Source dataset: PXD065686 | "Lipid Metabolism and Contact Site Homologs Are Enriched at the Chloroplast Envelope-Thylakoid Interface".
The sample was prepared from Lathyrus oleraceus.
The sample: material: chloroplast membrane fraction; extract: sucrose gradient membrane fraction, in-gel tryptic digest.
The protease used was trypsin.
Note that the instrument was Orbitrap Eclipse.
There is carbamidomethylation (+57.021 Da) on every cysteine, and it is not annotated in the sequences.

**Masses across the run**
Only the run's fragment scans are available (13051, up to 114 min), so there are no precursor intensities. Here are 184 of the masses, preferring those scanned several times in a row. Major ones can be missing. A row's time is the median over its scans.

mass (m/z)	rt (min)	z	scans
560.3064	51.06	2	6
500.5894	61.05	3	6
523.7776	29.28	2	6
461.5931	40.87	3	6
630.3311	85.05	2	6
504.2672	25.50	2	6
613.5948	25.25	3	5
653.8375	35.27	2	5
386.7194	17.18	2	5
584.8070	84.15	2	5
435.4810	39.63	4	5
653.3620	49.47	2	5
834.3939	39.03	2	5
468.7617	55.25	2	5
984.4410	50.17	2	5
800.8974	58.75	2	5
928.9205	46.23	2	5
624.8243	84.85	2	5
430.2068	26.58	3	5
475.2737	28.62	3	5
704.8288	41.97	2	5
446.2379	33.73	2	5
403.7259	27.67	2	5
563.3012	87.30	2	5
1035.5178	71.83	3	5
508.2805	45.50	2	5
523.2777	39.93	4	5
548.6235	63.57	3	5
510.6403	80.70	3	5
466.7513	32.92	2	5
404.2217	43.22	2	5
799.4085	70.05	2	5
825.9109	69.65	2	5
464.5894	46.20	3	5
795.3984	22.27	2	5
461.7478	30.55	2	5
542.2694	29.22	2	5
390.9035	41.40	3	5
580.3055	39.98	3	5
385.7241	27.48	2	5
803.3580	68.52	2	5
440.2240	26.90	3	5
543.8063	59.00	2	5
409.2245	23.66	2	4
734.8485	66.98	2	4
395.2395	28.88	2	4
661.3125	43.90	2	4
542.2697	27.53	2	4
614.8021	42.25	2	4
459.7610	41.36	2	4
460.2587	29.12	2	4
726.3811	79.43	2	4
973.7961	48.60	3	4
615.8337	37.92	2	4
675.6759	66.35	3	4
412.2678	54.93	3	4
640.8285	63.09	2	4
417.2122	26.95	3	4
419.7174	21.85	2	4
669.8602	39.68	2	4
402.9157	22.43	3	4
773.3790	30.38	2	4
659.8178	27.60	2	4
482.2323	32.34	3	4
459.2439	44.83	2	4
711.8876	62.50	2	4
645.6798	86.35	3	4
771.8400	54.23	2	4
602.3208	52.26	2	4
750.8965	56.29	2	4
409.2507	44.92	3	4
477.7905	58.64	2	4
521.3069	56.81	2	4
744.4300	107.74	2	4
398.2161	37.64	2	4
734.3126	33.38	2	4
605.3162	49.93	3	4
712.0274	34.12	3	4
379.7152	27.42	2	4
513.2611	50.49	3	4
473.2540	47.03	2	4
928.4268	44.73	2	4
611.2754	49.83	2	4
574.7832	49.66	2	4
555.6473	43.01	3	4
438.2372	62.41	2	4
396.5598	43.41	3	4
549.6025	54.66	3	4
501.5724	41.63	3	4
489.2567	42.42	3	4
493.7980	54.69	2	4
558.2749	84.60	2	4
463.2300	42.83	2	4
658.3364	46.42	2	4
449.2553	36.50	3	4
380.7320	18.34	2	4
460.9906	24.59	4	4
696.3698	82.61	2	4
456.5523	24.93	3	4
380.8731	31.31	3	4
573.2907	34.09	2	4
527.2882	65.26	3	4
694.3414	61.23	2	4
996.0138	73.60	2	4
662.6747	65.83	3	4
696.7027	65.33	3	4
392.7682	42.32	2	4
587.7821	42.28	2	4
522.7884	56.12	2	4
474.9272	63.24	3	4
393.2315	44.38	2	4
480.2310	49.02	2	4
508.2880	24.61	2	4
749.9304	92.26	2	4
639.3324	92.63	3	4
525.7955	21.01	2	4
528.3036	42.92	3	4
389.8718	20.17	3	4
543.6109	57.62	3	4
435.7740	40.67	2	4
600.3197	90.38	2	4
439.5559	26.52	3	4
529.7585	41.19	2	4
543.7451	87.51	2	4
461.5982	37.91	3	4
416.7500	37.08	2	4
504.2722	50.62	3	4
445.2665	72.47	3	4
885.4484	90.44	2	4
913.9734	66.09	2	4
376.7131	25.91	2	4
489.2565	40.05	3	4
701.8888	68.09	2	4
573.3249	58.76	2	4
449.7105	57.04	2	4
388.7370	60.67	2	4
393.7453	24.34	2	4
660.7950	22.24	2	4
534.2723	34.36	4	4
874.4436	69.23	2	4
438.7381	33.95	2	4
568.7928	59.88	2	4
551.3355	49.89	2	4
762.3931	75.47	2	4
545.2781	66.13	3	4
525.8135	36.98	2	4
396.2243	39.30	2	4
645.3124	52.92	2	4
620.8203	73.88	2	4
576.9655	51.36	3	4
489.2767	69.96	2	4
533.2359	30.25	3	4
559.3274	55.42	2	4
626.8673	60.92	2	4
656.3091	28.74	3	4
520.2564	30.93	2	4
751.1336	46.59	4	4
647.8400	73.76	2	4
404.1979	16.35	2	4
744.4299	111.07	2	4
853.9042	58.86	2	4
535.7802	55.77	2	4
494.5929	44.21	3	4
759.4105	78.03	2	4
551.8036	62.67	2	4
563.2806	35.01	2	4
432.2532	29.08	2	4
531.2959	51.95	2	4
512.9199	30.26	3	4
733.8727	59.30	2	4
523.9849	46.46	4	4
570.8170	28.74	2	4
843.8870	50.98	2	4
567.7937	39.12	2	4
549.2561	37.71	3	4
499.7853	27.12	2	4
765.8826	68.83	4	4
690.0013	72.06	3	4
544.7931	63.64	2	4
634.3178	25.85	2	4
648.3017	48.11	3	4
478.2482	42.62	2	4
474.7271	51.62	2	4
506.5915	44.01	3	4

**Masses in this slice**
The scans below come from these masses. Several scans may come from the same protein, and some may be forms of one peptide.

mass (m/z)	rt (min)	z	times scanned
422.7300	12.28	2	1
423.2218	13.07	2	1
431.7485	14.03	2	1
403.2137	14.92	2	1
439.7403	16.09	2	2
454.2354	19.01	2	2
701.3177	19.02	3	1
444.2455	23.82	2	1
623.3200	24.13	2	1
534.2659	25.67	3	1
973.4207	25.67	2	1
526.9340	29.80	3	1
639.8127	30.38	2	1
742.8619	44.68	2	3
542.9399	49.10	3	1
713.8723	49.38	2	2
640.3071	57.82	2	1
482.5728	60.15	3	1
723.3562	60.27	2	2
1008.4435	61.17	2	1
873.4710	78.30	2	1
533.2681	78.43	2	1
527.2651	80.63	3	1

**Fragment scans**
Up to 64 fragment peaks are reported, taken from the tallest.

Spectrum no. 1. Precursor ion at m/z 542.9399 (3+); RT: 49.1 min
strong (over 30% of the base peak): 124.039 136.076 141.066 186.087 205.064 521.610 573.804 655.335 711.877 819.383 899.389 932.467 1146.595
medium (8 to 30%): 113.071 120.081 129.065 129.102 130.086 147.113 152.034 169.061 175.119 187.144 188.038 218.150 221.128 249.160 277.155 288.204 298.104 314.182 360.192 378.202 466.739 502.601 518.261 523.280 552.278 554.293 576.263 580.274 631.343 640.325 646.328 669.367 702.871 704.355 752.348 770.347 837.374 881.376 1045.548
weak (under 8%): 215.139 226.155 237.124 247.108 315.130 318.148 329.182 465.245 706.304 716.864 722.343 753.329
Leading candidate: GM(ox)IYTLLDKNDEAK
Reliability: almost certain, 99%
Source protein: Protein SLOW GREEN 1, chloroplastic (KIW84_072198, A0A9D4ZX40)
Fragment assignments: 147.11 y1, 218.15 y2, 576.26 y5, 704.36 y6, 819.38 y7, 932.47 y8, 466.74 y8²⁺, 1045.55 y9, 523.28 y9²⁺, 1146.60 y10, 573.80 y10²⁺, 655.34 y11²⁺, 711.88 y12²⁺, 205.06 b2, 318.15 b3, 129.10 y1-H2O, 130.09 y1-NH3, 329.18 y3-H2O, 646.33 y11-H2O²⁺, 702.87 y12-H2O²⁺, 141.07 b2-CH4SO, 518.26 b5-CH4SO, 631.34 b6-CH4SO, 521.61 precursor-CH4SO³⁺, 187.14 internal TL-CO, 215.14 internal TL, 249.16 internal IY-CO, 277.16 internal IY, 360.19 internal IYT-H2O, 378.20 internal IYT, 136.08 Imm-Y

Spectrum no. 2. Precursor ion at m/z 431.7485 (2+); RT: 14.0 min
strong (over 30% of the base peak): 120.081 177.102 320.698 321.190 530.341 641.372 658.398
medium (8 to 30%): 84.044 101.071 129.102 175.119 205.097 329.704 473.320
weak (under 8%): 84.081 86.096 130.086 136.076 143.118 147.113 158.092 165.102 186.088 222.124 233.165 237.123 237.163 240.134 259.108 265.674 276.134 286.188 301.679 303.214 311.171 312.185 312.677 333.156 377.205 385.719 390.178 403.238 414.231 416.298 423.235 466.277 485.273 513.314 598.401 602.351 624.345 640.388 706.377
Leading candidate: GFQGGIKR
Reliability: almost certain, 99%
Source protein: Large ribosomal subunit protein uL3c (KIW84_050024, A0A9D4WIS6)
Fragment assignments: 175.12 y1, 303.21 y2, 416.30 y3, 473.32 y4, 237.16 y4²⁺, 530.34 y5, 265.67 y5²⁺, 658.40 y6, 329.70 y6²⁺, 403.24 y7²⁺, 205.10 b2, 333.16 b3, 390.18 b4, 158.09 y1-NH3, 286.19 y2-NH3, 513.31 y5-NH3, 641.37 y6-NH3, 321.19 y6-NH3²⁺, 177.10 a2, 423.24 precursor-NH3²⁺, 186.09 internal QG, 276.13 internal FQ, 84.04 Imm-Q-NH3, 84.08 Imm-K-NH3, 86.10 Imm-L/I, 101.07 Imm-Q, 120.08 Imm-F

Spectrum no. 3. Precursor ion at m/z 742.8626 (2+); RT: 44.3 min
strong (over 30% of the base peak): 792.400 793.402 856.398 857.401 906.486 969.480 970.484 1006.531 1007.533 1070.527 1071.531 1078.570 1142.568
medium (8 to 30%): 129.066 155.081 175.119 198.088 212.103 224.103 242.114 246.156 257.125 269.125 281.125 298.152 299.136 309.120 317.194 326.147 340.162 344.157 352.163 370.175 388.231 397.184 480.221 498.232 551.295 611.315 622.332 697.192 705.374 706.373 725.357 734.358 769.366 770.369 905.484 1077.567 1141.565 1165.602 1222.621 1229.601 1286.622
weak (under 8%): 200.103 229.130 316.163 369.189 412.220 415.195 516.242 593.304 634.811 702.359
Leading candidate: AGAGSATLSM(ox)AYAAAR
Reliability: almost certain, 99%
Source protein: malate dehydrogenase (nemdh, O81609)
Fragment assignments: 175.12 y1, 246.16 y2, 317.19 y3, 388.23 y4, 551.30 y5, 622.33 y6, 769.37 y7, 856.40 y8, 969.48 y9, 1070.53 y10, 1141.57 y11, 129.07 b2, 200.10 b3, 257.13 b4, 344.16 b5, 415.20 b6, 516.24 b7, 229.13 y2-NH3, 705.37 y7-CH4SO, 792.40 y8-CH4SO, 905.48 y9-CH4SO, 1006.53 y10-CH4SO, 1077.57 y11-CH4SO, 326.15 b5-H2O, 397.18 b6-H2O, 498.23 b7-H2O, 611.32 b8-H2O, 316.16 a5

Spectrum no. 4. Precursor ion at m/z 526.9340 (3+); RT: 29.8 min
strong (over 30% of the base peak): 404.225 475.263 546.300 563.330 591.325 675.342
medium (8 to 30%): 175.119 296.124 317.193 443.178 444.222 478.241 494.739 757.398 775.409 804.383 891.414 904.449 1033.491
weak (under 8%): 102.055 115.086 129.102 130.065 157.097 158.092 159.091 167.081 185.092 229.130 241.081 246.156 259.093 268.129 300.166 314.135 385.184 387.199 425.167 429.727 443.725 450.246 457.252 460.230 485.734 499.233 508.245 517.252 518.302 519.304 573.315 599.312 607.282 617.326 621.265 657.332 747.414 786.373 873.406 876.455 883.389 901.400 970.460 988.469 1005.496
Leading candidate: RYGTLPSEEAASAAR
Reliability: almost certain, 99%
Source protein: WPP domain-containing protein (KIW84_051413, A0A9D4WM09)
Fragment assignments: 175.12 y1, 246.16 y2, 317.19 y3, 404.23 y4, 475.26 y5, 546.30 y6, 675.34 y7, 804.38 y8, 891.41 y9, 988.47 y10, 494.74 y10²⁺, 478.24 b4, 591.33 b5, 775.41 b7, 904.45 b8, 1033.49 b9, 517.25 b9²⁺, 158.09 y1-NH3, 229.13 y2-NH3, 300.17 y3-NH3, 387.20 y4-NH3, 457.25 y5-H2O, 657.33 y7-H2O, 786.37 y8-H2O, 873.41 y9-H2O, 970.46 y10-H2O, 485.73 y10-H2O²⁺, 460.23 b4-H2O, 573.32 b5-H2O, 757.40 b7-H2O, 443.73 b8-H2O²⁺, 508.25 b9-H2O²⁺, 450.25 a4, 563.33 a5, 747.41 a7, 876.46 a8, 1005.50 a9, 157.10 internal PS-CO, 167.08 internal PS-H2O, 185.09 internal PS, 241.08 internal EE-H2O, 259.09 internal EE, 296.12 internal PSE-H2O, 314.14 internal PSE, 443.18 internal PSEE, 102.06 Imm-E

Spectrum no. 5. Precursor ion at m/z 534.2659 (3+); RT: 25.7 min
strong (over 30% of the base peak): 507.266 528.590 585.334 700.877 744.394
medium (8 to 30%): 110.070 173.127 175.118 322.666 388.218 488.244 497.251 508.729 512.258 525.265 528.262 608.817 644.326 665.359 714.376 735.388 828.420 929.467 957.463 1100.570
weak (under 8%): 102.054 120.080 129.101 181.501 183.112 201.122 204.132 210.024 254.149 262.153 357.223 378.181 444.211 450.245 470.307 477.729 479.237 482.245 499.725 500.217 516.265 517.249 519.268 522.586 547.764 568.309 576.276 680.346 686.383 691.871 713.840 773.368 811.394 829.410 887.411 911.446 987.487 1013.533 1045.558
Leading candidate: RTVLDENEHGFQR
Reliability: almost certain, 99%
Source protein: Uncharacterized protein (KIW84_040770, A0A9D5AKI6)
Fragment assignments: 175.12 y1, 450.25 y3, 507.27 y4, 644.33 y5, 322.67 y5²⁺, 773.37 y6, 887.41 y7, 444.21 y7²⁺, 508.73 y8²⁺, 357.22 b3, 470.31 b4, 585.33 b5, 714.38 b6, 828.42 b7, 957.46 b8, 479.24 b8²⁺, 547.76 b9²⁺, 576.28 b10²⁺, 713.84 b12²⁺, 378.18 y6-H2O²⁺, 499.73 y8-H2O²⁺, 500.22 y8-NH3²⁺, 568.31 b5-NH3, 811.39 b7-NH3, 686.38 a6, 929.47 a8, 528.26 precursor-H2O³⁺, 528.59 precursor-NH3³⁺, 173.13 internal TV-CO, 183.11 internal TV-H2O, 201.12 internal TV, 102.05 Imm-E, 110.07 Imm-H, 120.08 Imm-F

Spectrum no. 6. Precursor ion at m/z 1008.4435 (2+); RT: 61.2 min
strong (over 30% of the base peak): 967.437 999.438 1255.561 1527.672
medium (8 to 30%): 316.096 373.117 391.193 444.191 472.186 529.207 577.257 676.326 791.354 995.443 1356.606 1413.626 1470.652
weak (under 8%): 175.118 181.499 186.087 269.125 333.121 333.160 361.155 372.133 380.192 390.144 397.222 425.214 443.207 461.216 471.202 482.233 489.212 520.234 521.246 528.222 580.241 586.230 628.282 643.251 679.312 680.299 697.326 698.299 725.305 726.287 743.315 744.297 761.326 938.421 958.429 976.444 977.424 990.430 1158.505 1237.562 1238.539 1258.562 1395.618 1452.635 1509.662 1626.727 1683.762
Leading candidate: QGM(ox)GVGGGTPYGFDVGESER
Reliability: almost certain, 99%
Source protein: peptidylprolyl isomerase (KIW84_062100, A0A9D4W605)
Fragment assignments: 175.12 y1, 391.19 y3, 520.23 y4, 577.26 y5, 676.33 y6, 791.35 y7, 938.42 y8, 995.44 y9, 1158.51 y10, 1255.56 y11, 628.28 y11²⁺, 1356.61 y12, 1413.63 y13, 1470.65 y14, 1527.67 y15, 1626.73 y16, 1683.76 y17, 186.09 b2, 333.12 b3, 390.14 b4, 489.21 b5, 761.33 b9, 977.42 y9-H2O, 1238.54 y11-NH3, 1395.62 y13-H2O, 1452.64 y14-H2O, 1509.66 y15-H2O, 269.13 b3-CH4SO, 316.10 b3-NH3, 372.13 b4-H2O, 373.12 b4-NH3, 425.21 b5-CH4SO, 471.20 b5-H2O, 472.19 b5-NH3, 482.23 b6-CH4SO, 528.22 b6-H2O, 529.21 b6-NH3, 586.23 b7-NH3, 643.25 b8-NH3, 697.33 b9-CH4SO, 743.32 b9-H2O, 744.30 b9-NH3, 461.22 a5, 976.44 precursor-CH4SO²⁺, 999.44 precursor-H2O²⁺, 361.16 internal GM(ox)GV, 580.24 internal PYGFD, 679.31 internal PYGFDV

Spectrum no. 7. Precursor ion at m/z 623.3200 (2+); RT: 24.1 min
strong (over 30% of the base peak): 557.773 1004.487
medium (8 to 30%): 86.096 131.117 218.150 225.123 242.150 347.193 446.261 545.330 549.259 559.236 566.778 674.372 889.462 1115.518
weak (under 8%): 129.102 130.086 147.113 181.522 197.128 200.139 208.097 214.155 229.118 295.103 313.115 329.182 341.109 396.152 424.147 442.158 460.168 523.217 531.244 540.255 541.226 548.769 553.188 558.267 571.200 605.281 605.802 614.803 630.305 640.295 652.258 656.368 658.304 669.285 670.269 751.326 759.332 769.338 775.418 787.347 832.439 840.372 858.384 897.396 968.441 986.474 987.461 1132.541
Leading candidate: no confident match

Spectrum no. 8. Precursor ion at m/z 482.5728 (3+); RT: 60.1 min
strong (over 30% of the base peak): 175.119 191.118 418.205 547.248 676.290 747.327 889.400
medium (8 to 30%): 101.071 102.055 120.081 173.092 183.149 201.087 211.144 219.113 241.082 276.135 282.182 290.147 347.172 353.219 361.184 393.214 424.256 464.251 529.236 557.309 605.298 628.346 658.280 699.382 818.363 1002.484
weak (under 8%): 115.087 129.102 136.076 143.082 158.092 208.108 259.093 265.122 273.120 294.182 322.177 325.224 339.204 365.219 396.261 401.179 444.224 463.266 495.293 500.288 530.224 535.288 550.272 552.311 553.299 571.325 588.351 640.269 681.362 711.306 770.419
Leading candidate: AFQPLAAAEEGADR
Reliability: almost certain, 99%
Source protein: ATP-dependent Clp protease proteolytic subunit (KIW84_064407, A0A9D5AB12)
Fragment assignments: 175.12 y1, 290.15 y2, 361.18 y3, 418.21 y4, 547.25 y5, 676.29 y6, 747.33 y7, 818.36 y8, 889.40 y9, 1002.48 y10, 550.27 y11²⁺, 219.11 b2, 347.17 b3, 444.22 b4, 557.31 b5, 628.35 b6, 699.38 b7, 770.42 b8, 158.09 y1-NH3, 273.12 y2-NH3, 401.18 y4-NH3, 529.24 y5-H2O, 530.22 y5-NH3, 265.12 y5-H2O²⁺, 658.28 y6-H2O, 605.30 y12-H2O²⁺, 191.12 a2, 115.09 internal AA-CO, 143.08 internal AA, 173.09 internal AE-CO, 183.15 internal PL-CO, 201.09 internal AE, 211.14 internal PL, 241.08 internal EE-H2O, 259.09 internal EE, 276.14 internal FQ, 282.18 internal PLA, 339.20 internal QPL, 353.22 internal PLAA, 424.26 internal PLAAA, 553.30 internal PLAAAE, 101.07 Imm-Q, 102.06 Imm-E, 120.08 Imm-F

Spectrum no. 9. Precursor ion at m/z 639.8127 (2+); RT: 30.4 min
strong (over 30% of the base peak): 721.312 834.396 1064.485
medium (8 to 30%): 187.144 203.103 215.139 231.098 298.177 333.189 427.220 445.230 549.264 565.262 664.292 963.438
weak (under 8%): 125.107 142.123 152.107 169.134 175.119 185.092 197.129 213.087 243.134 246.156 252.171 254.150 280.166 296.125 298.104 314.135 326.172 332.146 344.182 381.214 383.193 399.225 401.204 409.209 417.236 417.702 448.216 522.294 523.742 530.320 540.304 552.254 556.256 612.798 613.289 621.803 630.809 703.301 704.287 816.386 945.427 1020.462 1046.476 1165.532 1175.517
Leading candidate: LTTEIGDTDSAR
Reliability: almost certain, 99%
Source protein: Protein SLOW GREEN 1, chloroplastic (KIW84_072198, A0A9D4ZX40)
Fragment assignments: 175.12 y1, 246.16 y2, 333.19 y3, 448.22 y4, 549.26 y5, 664.29 y6, 721.31 y7, 834.40 y8, 417.70 y8²⁺, 963.44 y9, 1064.49 y10, 1165.53 y11, 215.14 b2, 445.23 b4, 703.30 y7-H2O, 704.29 y7-NH3, 816.39 y8-H2O, 945.43 y9-H2O, 1046.48 y10-H2O, 523.74 y10-H2O²⁺, 197.13 b2-H2O, 298.18 b3-H2O, 427.22 b4-H2O, 540.30 b5-H2O, 187.14 a2, 417.24 a4, 630.81 precursor-H2O²⁺, 185.09 internal TT-H2O, 203.10 internal TT, 213.09 internal TE-H2O, 231.10 internal TE, 243.13 internal EI, 314.14 internal TTE-H2O, 326.17 internal TEI-H2O, 332.15 internal TTE, 344.18 internal TEI, 401.20 internal TEIG

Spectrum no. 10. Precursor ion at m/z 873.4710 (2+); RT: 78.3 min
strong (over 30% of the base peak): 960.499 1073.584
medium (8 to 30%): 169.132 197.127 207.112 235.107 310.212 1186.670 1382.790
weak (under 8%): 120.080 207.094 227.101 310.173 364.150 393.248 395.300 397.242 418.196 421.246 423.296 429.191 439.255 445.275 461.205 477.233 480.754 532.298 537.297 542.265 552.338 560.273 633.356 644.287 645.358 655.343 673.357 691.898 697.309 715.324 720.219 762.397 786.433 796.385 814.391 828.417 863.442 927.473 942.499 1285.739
Leading candidate: SFEPVILPTETSQAVK
Reliability: almost certain, 99%
Source protein: Mechanosensitive ion channel protein 2, chloroplastic-like (KIW84_022986, A0A9D4YHN9)
Fragment assignments: 445.28 y4, 633.36 y6, 762.40 y7, 863.44 y8, 960.50 y9, 480.75 y9²⁺, 1073.58 y10, 537.30 y10²⁺, 1186.67 y11, 1285.74 y12, 1382.79 y13, 691.90 y13²⁺, 235.11 b2, 364.15 b3, 461.21 b4, 560.27 b5, 673.36 b6, 786.43 b7, 942.50 y9-H2O, 542.27 b5-H2O, 655.34 b6-H2O, 207.11 a2, 645.36 a6, 169.13 internal PV-CO, 197.13 internal PV, 227.10 internal EP, 310.21 internal PVI, 423.30 internal PVIL, 439.26 internal EPVI, 644.29 internal PTETSQ, 120.08 Imm-F

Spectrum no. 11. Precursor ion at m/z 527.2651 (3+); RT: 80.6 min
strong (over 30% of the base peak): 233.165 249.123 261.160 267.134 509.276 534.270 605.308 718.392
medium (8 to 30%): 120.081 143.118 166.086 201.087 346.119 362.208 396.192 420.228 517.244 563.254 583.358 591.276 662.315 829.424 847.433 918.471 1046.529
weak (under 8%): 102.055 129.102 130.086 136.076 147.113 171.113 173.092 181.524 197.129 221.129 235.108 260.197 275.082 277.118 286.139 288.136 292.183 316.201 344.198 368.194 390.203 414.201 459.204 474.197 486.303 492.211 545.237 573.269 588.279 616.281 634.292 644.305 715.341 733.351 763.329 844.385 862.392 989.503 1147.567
Leading candidate: VADFTGAAELANCLK
Reliability: almost certain, 99%
Source protein: malate dehydrogenase (nemdh, O81609)
Fragment assignments: 147.11 y1, 260.20 y2, 420.23 y3, 534.27 y4, 605.31 y5, 718.39 y6, 847.43 y7, 918.47 y8, 989.50 y9, 1147.57 y11, 171.11 b2, 286.14 b3, 591.28 b6, 662.32 b7, 733.35 b8, 862.39 b9, 129.10 y1-H2O, 130.09 y1-NH3, 517.24 y4-NH3, 588.28 y5-NH3, 829.42 y7-H2O, 573.27 b6-H2O, 644.31 b7-H2O, 715.34 b8-H2O, 844.39 b9-H2O, 143.12 a2, 173.09 internal AE-CO, 201.09 internal AE, 221.13 internal FT-CO, 249.12 internal FT, 275.08 internal NC, 346.12 internal ANC, 459.20 internal LANC, 102.06 Imm-E, 120.08 Imm-F

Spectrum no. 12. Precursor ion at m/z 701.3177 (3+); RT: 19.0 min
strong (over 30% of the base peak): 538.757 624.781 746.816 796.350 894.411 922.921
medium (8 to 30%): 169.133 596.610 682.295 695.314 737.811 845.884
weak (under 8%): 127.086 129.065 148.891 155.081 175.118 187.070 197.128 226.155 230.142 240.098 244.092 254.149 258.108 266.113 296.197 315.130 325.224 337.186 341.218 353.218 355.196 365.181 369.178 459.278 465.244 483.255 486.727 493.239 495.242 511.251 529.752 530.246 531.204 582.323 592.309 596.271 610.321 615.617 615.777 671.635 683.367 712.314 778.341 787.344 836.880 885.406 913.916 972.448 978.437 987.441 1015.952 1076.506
Leading candidate: AGEGPVVEDGDSPSSGSDQRR
Reliability: almost certain, 99%
Source protein: ATP-dependent zinc metalloprotease FTSH 9 (KIW84_054568, A0A9D4WTE8)
Fragment assignments: 175.12 y1, 459.28 y3, 230.14 y3²⁺, 495.24 y9²⁺, 1076.51 y10, 538.76 y10²⁺, 596.27 y11²⁺, 624.78 y12²⁺, 682.30 y13²⁺, 746.82 y14²⁺, 796.35 y15²⁺, 845.88 y16²⁺, 894.41 y17²⁺, 922.92 y18²⁺, 615.62 y18³⁺, 987.44 y19²⁺, 1015.95 y20²⁺, 129.07 b2, 258.11 b3, 315.13 b4, 511.25 b6, 610.32 b7, 972.45 y9-NH3, 486.73 y9-NH3²⁺, 529.75 y10-H2O²⁺, 530.25 y10-NH3²⁺, 615.78 y12-H2O²⁺, 737.81 y14-H2O²⁺, 787.34 y15-H2O²⁺, 836.88 y16-H2O²⁺, 885.41 y17-H2O²⁺, 913.92 y18-H2O²⁺, 978.44 y19-H2O²⁺, 240.10 b3-H2O, 493.24 b6-H2O, 592.31 b7-H2O, 483.26 a6, 582.32 a7, 695.31 precursor-H2O³⁺, 127.09 internal GP-CO, 155.08 internal GP, 169.13 internal PV-CO, 187.07 internal GE, 197.13 internal PV, 244.09 internal DQ, 254.15 internal GPV, 296.20 internal PVV, 353.22 internal GPVV, 531.20 internal PSSGSD

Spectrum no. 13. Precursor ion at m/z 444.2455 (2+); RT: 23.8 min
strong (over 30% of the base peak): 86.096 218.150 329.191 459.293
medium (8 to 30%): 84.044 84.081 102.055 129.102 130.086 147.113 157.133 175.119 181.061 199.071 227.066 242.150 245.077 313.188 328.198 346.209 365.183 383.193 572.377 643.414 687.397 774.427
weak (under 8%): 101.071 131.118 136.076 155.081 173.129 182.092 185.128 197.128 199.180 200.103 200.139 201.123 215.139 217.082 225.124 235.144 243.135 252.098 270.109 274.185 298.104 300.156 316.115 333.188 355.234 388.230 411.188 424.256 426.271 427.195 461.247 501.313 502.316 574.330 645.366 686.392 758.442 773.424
Leading candidate: EDAILQAK
Reliability: almost certain, 99%
Source protein: DUF1995 domain-containing protein (KIW84_057013, A0A9D4X4Q5)
Fragment assignments: 147.11 y1, 218.15 y2, 346.21 y3, 459.29 y4, 572.38 y5, 643.41 y6, 758.44 y7, 245.08 b2, 316.12 b3, 129.10 y1-H2O, 130.09 y1-NH3, 200.14 y2-H2O, 201.12 y2-NH3, 328.20 y3-H2O, 227.07 b2-H2O, 298.10 b3-H2O, 411.19 b4-H2O, 102.06 a1, 217.08 a2, 157.13 internal AI-CO, 185.13 internal AI, 200.10 internal QA, 242.15 internal LQ, 300.16 internal DAI, 313.19 internal LQA, 355.23 internal ILQ, 426.27 internal AILQ, 84.04 Imm-E-H2O, 84.08 Imm-K-NH3, 86.10 Imm-L/I, 101.07 Imm-Q
Further peaks fit a co-eluting peptide: LSGQINVR (2+, m/z 443.76): 175.12 y1, 388.23 y3, 501.31 y4, 686.39 y6, 773.42 y7

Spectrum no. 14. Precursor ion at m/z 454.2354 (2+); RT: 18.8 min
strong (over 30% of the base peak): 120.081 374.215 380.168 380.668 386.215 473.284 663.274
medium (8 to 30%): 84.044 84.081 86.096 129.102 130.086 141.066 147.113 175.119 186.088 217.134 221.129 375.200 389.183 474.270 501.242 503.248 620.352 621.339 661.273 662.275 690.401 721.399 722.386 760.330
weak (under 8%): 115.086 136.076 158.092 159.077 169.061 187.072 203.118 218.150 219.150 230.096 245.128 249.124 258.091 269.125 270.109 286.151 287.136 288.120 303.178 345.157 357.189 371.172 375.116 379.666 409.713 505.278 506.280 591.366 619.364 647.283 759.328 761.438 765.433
Leading candidate: AN(deam)TFVAQR
Reliability: highly likely, 85%
Source protein: malate dehydrogenase (nemdh, O81609)
Fragment assignments: 175.12 y1, 303.18 y2, 374.22 y3, 473.28 y4, 620.35 y5, 721.40 y6, 187.07 b2, 288.12 b3, 158.09 y1-NH3, 286.15 y2-NH3, 357.19 y3-NH3, 409.71 y7-H2O²⁺, 169.06 b2-H2O, 270.11 b3-H2O, 159.08 a2, 84.04 Imm-Q-NH3, 120.08 Imm-F

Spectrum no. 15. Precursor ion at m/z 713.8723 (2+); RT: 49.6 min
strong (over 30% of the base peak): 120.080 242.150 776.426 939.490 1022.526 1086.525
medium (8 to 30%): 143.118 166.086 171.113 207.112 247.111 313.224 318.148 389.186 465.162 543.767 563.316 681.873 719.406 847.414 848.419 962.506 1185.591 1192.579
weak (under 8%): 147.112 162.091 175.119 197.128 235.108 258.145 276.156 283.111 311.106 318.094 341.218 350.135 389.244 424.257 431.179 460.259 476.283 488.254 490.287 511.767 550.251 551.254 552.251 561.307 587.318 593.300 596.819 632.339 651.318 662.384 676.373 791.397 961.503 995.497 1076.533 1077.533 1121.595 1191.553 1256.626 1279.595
Leading candidate: VAAVM(ox)YGGVSSTIR
Reliability: almost certain, 99%
Source protein: Protein MITOFERRINLIKE 1 (KIW84_012746, A0A9D5BIA6)
Fragment assignments: 175.12 y1, 476.28 y4, 563.32 y5, 662.38 y6, 719.41 y7, 776.43 y8, 939.49 y9, 1086.53 y10, 543.77 y10²⁺, 1185.59 y11, 593.30 y11²⁺, 1256.63 y12, 171.11 b2, 242.15 b3, 341.22 b4, 488.25 b5, 651.32 b6, 1022.53 y10-CH4SO, 511.77 y10-CH4SO²⁺, 1121.60 y11-CH4SO, 424.26 b5-CH4SO, 587.32 b6-CH4SO, 143.12 a2, 313.22 a4, 460.26 a5, 681.87 precursor-CH4SO²⁺, 247.11 internal VM(ox), 283.11 internal M(ox)Y-CO, 311.11 internal M(ox)Y, 318.15 internal AVM(ox), 389.19 internal AAVM(ox)
Further peaks fit a co-eluting peptide: FSDDLGDNATIEK (2+, m/z 712.83): 147.11 y1, 235.11 b2, 276.16 y2, 350.14 b3, 465.16 b4, 490.29 y4, 847.41 y8

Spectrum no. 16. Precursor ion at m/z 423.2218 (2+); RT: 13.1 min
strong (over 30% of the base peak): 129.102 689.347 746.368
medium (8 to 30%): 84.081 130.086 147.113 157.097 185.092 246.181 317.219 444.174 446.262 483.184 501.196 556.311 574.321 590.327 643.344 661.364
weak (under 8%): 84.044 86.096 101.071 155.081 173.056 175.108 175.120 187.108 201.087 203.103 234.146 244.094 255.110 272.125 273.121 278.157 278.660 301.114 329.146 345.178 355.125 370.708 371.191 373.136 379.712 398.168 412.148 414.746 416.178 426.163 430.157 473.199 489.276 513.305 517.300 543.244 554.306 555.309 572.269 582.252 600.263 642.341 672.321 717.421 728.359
Leading candidate: VGN(deam)GAEAVK
Reliability: almost certain, 99%
Source protein: peptidylprolyl isomerase (KIW84_062100, A0A9D4W605)
Fragment assignments: 147.11 y1, 246.18 y2, 317.22 y3, 446.26 y4, 517.30 y5, 574.32 y6, 689.35 y7, 345.18 y7²⁺, 746.37 y8, 157.10 b2, 272.13 b3, 329.15 b4, 600.26 b7, 130.09 y1-NH3, 556.31 y6-H2O, 278.66 y6-H2O²⁺, 672.32 y7-NH3, 728.36 y8-H2O, 582.25 b7-H2O, 129.10 a2, 572.27 a7, 173.06 internal GN(deam), 201.09 internal AE, 244.09 internal N(deam)GA, 301.11 internal GN(deam)GA, 371.19 internal AEAV, 373.14 internal N(deam)GAE, 84.04 Imm-E-H2O, 84.08 Imm-K-NH3

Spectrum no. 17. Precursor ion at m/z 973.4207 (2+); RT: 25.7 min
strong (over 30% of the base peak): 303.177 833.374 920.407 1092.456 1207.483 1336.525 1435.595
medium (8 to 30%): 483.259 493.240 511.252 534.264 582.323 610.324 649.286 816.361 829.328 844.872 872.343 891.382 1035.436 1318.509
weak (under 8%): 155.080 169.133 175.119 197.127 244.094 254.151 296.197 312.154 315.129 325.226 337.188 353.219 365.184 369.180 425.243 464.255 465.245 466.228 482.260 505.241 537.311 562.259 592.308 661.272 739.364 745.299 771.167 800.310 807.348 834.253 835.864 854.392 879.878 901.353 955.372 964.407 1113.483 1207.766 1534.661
Relative to scan 12, this peptide measures about 156.10 Da lighter. Recurring here: scan 12's b4, b6, b7 and y1. Shifted by that mass, divided by the ion's charge: scan 12's y3 to 303.18 (y2 here), y10 to 920.41 (y9 here), y17²⁺ to 816.36 (y16²⁺ here), y18²⁺ to 844.87 (y17²⁺ here).
Leading candidate: AGEGPVVEDGDSPSSGSDQR
Reliability: almost certain, 99%
Source protein: ATP-dependent zinc metalloprotease FTSH 9 (KIW84_054568, A0A9D4WTE8)
Fragment assignments: 175.12 y1, 303.18 y2, 505.24 y4, 562.26 y5, 649.29 y6, 833.37 y8, 920.41 y9, 1035.44 y10, 1092.46 y11, 1207.48 y12, 1336.53 y13, 1435.60 y14, 1534.66 y15, 816.36 y16²⁺, 844.87 y17²⁺, 315.13 b4, 511.25 b6, 610.32 b7, 739.36 b8, 854.39 b9, 1318.51 y13-H2O, 807.35 y16-H2O²⁺, 835.86 y17-H2O²⁺, 493.24 b6-H2O, 592.31 b7-H2O, 483.26 a6, 582.32 a7, 964.41 precursor-H2O²⁺, 155.08 internal GP, 169.13 internal PV-CO, 197.13 internal PV, 244.09 internal DQ, 254.15 internal GPV, 296.20 internal PVV, 353.22 internal GPVV, 425.24 internal PVVE

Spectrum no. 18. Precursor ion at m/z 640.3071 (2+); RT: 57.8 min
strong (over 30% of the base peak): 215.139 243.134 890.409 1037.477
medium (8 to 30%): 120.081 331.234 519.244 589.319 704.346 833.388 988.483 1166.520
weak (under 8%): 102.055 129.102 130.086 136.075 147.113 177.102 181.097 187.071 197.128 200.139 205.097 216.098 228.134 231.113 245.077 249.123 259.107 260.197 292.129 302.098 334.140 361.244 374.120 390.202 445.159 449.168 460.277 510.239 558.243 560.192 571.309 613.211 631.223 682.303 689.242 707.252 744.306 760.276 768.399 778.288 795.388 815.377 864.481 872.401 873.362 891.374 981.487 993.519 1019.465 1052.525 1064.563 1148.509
Leading candidate: LEFGEDEEALK
Reliability: almost certain, 99%
Source protein: Protein SLOW GREEN 1, chloroplastic (KIW84_072198, A0A9D4ZX40)
Fragment assignments: 147.11 y1, 260.20 y2, 331.23 y3, 460.28 y4, 589.32 y5, 704.35 y6, 833.39 y7, 890.41 y8, 1037.48 y9, 519.24 y9²⁺, 1166.52 y10, 243.13 b2, 390.20 b3, 129.10 y1-H2O, 130.09 y1-NH3, 571.31 y5-H2O, 815.38 y7-H2O, 872.40 y8-H2O, 1019.47 y9-H2O, 510.24 y9-H2O²⁺, 1148.51 y10-H2O, 215.14 a2, 177.10 internal FG-CO, 187.07 internal GE, 205.10 internal FG, 245.08 internal ED, 302.10 internal GED, 334.14 internal EFG, 374.12 internal EDE, 445.16 internal DEEA, 449.17 internal FGED, 102.06 Imm-E, 120.08 Imm-F

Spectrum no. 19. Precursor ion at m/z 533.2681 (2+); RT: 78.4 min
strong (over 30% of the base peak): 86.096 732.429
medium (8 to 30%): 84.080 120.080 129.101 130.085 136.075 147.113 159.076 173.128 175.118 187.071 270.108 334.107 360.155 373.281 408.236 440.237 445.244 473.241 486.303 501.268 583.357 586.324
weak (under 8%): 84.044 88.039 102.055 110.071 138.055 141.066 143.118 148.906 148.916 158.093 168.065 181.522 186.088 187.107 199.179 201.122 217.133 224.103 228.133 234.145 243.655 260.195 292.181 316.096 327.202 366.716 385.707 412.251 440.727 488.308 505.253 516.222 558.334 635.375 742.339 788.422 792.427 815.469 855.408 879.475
Leading candidate: DAM(ox)PFDLLK
Reliability: almost certain, 99%
Source protein: Lycopene epsilon cyclase (KIW84_013864, A0A9D5GYP2)
Fragment assignments: 147.11 y1, 260.20 y2, 373.28 y3, 488.31 y4, 635.38 y5, 732.43 y6, 366.72 y6²⁺, 440.24 y7²⁺, 187.07 b2, 334.11 b3, 129.10 y1-H2O, 130.09 y1-NH3, 815.47 y7-CH4SO, 408.24 y7-CH4SO²⁺, 270.11 b3-CH4SO, 316.10 b3-H2O, 742.34 b7-CH4SO, 88.04 a1, 159.08 a2, 501.27 precursor-CH4SO²⁺, 360.16 internal PFD, 473.24 internal PFDL, 586.32 internal PFDLL, 84.08 Imm-K-NH3, 86.10 Imm-L/I, 120.08 Imm-F

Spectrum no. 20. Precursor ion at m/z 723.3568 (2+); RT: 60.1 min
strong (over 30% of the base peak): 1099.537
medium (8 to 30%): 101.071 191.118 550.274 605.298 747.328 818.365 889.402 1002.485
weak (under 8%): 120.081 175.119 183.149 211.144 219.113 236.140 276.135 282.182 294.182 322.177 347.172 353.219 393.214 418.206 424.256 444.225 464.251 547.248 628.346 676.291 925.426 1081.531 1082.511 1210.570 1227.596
Same neutral mass as scan 8, in a different charge state and at about the same time. Recurring here: scan 8's y4, y5, y6, y7, y8, y9, y10 and y11²⁺.
Leading candidate: AFQPLAAAEEGADR
Reliability: almost certain, 99%
Source protein: ATP-dependent Clp protease proteolytic subunit (KIW84_064407, A0A9D5AB12)
Fragment assignments: 175.12 y1, 418.21 y4, 547.25 y5, 676.29 y6, 747.33 y7, 818.37 y8, 889.40 y9, 1002.49 y10, 1099.54 y11, 550.27 y11²⁺, 1227.60 y12, 219.11 b2, 347.17 b3, 444.23 b4, 628.35 b6, 1081.53 y11-H2O, 1082.51 y11-NH3, 1210.57 y12-NH3, 605.30 y12-H2O²⁺, 191.12 a2, 183.15 internal PL-CO, 211.14 internal PL, 276.14 internal FQ, 282.18 internal PLA, 353.22 internal PLAA, 424.26 internal PLAAA, 101.07 Imm-Q, 120.08 Imm-F

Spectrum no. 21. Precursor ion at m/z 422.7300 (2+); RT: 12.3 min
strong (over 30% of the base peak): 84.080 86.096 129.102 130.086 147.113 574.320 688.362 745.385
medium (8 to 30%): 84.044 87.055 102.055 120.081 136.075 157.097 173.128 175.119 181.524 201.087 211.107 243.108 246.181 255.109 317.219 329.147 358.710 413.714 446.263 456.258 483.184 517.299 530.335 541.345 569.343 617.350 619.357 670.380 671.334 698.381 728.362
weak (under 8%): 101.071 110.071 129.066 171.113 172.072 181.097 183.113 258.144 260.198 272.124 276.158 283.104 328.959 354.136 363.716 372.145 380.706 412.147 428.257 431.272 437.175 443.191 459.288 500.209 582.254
Against scan 16, the neutral mass is about 0.98 Da lighter. Recurring here: that scan's b2, y1, y2, y3, y4, y5 and y6. Moved by the same mass: that scan's y7 to 688.36, y8 to 745.39.
Leading candidate: VGNGAEAVK
Reliability: almost certain, 99%
Source protein: peptidylprolyl isomerase (KIW84_062100, A0A9D4W605)
Fragment assignments: 147.11 y1, 246.18 y2, 317.22 y3, 446.26 y4, 517.30 y5, 574.32 y6, 688.36 y7, 745.39 y8, 157.10 b2, 130.09 y1-NH3, 428.26 y4-H2O, 671.33 y7-NH3, 728.36 y8-NH3, 582.25 b7-NH3, 129.10 a2, 101.07 internal GA-CO, 129.07 internal GA, 171.11 internal AV, 172.07 internal GN, 201.09 internal AE, 243.11 internal NGA, 272.12 internal AEA, 329.15 internal GAEA, 84.04 Imm-E-H2O, 84.08 Imm-K-NH3, 87.06 Imm-N, 102.06 Imm-E

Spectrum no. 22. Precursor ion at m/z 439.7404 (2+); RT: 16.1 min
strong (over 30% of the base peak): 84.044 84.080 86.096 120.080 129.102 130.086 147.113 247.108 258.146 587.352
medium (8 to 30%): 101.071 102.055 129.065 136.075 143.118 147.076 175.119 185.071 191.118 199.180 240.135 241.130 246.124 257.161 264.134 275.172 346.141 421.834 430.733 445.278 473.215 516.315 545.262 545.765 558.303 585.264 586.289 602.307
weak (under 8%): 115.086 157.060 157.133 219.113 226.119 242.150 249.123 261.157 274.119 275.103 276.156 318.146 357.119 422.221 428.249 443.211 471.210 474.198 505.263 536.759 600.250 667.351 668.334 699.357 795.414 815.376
Leading candidate: QYAAGLQK
Reliability: almost certain, 99%
Source protein: 1-deoxy-D-xylulose-5-phosphate reductoisomerase (KIW84_046107, A0A9D4XM75)
Fragment assignments: 147.11 y1, 275.17 y2, 445.28 y4, 516.32 y5, 587.35 y6, 129.10 y1-H2O, 130.09 y1-NH3, 257.16 y2-H2O, 258.15 y2-NH3, 428.25 y4-NH3, 274.12 b2-H2O, 275.10 b2-NH3, 346.14 b3-NH3, 473.22 b5-H2O, 474.20 b5-NH3, 101.07 a1, 264.13 a2, 430.73 precursor-H2O²⁺, 129.07 internal AG, 242.15 internal LQ, 84.04 Imm-Q-NH3, 84.08 Imm-K-NH3, 86.10 Imm-L/I, 136.08 Imm-Y

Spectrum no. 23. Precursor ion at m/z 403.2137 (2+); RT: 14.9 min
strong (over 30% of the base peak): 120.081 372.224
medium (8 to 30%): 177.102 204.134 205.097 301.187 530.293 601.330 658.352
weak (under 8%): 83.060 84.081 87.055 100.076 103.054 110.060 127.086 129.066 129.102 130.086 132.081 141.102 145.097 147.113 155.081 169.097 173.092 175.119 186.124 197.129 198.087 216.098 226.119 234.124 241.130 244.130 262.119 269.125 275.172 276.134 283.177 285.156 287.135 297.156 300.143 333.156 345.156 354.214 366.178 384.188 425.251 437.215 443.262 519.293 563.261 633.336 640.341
Leading candidate: FGASAPAGK
Reliability: almost certain, 99%
Source protein: transketolase (KIW84_066448, A0A9D4WI64)
Fragment assignments: 147.11 y1, 204.13 y2, 275.17 y3, 372.22 y4, 443.26 y5, 530.29 y6, 601.33 y7, 658.35 y8, 205.10 b2, 276.13 b3, 129.10 y1-H2O, 130.09 y1-NH3, 186.12 y2-H2O, 354.21 y4-H2O, 640.34 y8-H2O, 345.16 b4-H2O, 177.10 a2, 129.07 internal GA, 141.10 internal AP-CO, 169.10 internal AP, 198.09 internal GAS-H2O, 216.10 internal GAS, 226.12 internal PAG, 287.14 internal GASA, 297.16 internal APAG, 84.08 Imm-K-NH3, 120.08 Imm-F

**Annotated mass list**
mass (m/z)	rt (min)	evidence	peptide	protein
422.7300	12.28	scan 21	VGNGAEAVK	peptidylprolyl isomerase (A0A9D4W605)
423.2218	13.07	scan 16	VGN(deam)GAEAVK	peptidylprolyl isomerase (A0A9D4W605)
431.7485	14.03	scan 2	GFQGGIKR	Large ribosomal subunit protein uL3c (A0A9D4WIS6)
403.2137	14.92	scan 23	FGASAPAGK	transketolase (A0A9D4WI64)
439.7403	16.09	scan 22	QYAAGLQK	1-deoxy-D-xylulose-5-phosphate reductoisomerase (A0A9D4XM75)
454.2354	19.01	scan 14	AN(deam)TFVAQR	nemdh
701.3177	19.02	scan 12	AGEGPVVEDGDSPSSGSDQRR	ATP-dependent zinc metalloprotease FTSH 9 (A0A9D4WTE8)
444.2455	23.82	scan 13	EDAILQAK	DUF1995 domain-containing protein (A0A9D4X4Q5)
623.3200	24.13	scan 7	no label	-
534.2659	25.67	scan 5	RTVLDENEHGFQR	Uncharacterized protein (A0A9D5AKI6)
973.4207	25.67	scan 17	AGEGPVVEDGDSPSSGSDQR	ATP-dependent zinc metalloprotease FTSH 9 (A0A9D4WTE8)
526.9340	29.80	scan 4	RYGTLPSEEAASAAR	WPP domain-containing protein (A0A9D4WM09)
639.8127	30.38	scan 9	LTTEIGDTDSAR	Protein SLOW GREEN 1, chloroplastic (A0A9D4ZX40)
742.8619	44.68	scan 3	AGAGSATLSM(ox)AYAAAR	nemdh
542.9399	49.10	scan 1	GM(ox)IYTLLDKNDEAK	Protein SLOW GREEN 1, chloroplastic (A0A9D4ZX40)
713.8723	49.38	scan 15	VAAVM(ox)YGGVSSTIR	Protein MITOFERRINLIKE 1 (A0A9D5BIA6)
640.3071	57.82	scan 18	LEFGEDEEALK	Protein SLOW GREEN 1, chloroplastic (A0A9D4ZX40)
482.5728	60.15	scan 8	AFQPLAAAEEGADR	ATP-dependent Clp protease proteolytic subunit (A0A9D5AB12)
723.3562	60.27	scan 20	AFQPLAAAEEGADR	ATP-dependent Clp protease proteolytic subunit (A0A9D5AB12)
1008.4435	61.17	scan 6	QGM(ox)GVGGGTPYGFDVGESER	peptidylprolyl isomerase (A0A9D4W605)
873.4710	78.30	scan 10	SFEPVILPTETSQAVK	Mechanosensitive ion channel protein 2, chloroplastic-like (A0A9D4YHN9)
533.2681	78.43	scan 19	DAM(ox)PFDLLK	Lycopene epsilon cyclase (A0A9D5GYP2)
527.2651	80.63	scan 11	VADFTGAAELANCLK	nemdh

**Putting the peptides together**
- Scans 1, 9 and 18: 3 peptides of Protein SLOW GREEN 1, chloroplastic (KIW84_072198, A0A9D4ZX40). These scans cover residues 156-166, 188-199 and 294-307 of its 342 residues.
- Scans 3, 11 and 14: 3 peptides of malate dehydrogenase (nemdh, O81609). These scans cover residues 132-146, 232-239 and 297-312 of its 398 residues.
- Scans 6, 16 and 21: 2 peptides of peptidylprolyl isomerase (KIW84_062100, A0A9D4W605). These scans cover residues 115-123 and 145-164 of its 231 residues.
- Scans 12 and 17: 2 peptides of ATP-dependent zinc metalloprotease FTSH 9 (KIW84_054568, A0A9D4WTE8). These scans cover residues 79-99 of its 802 residues.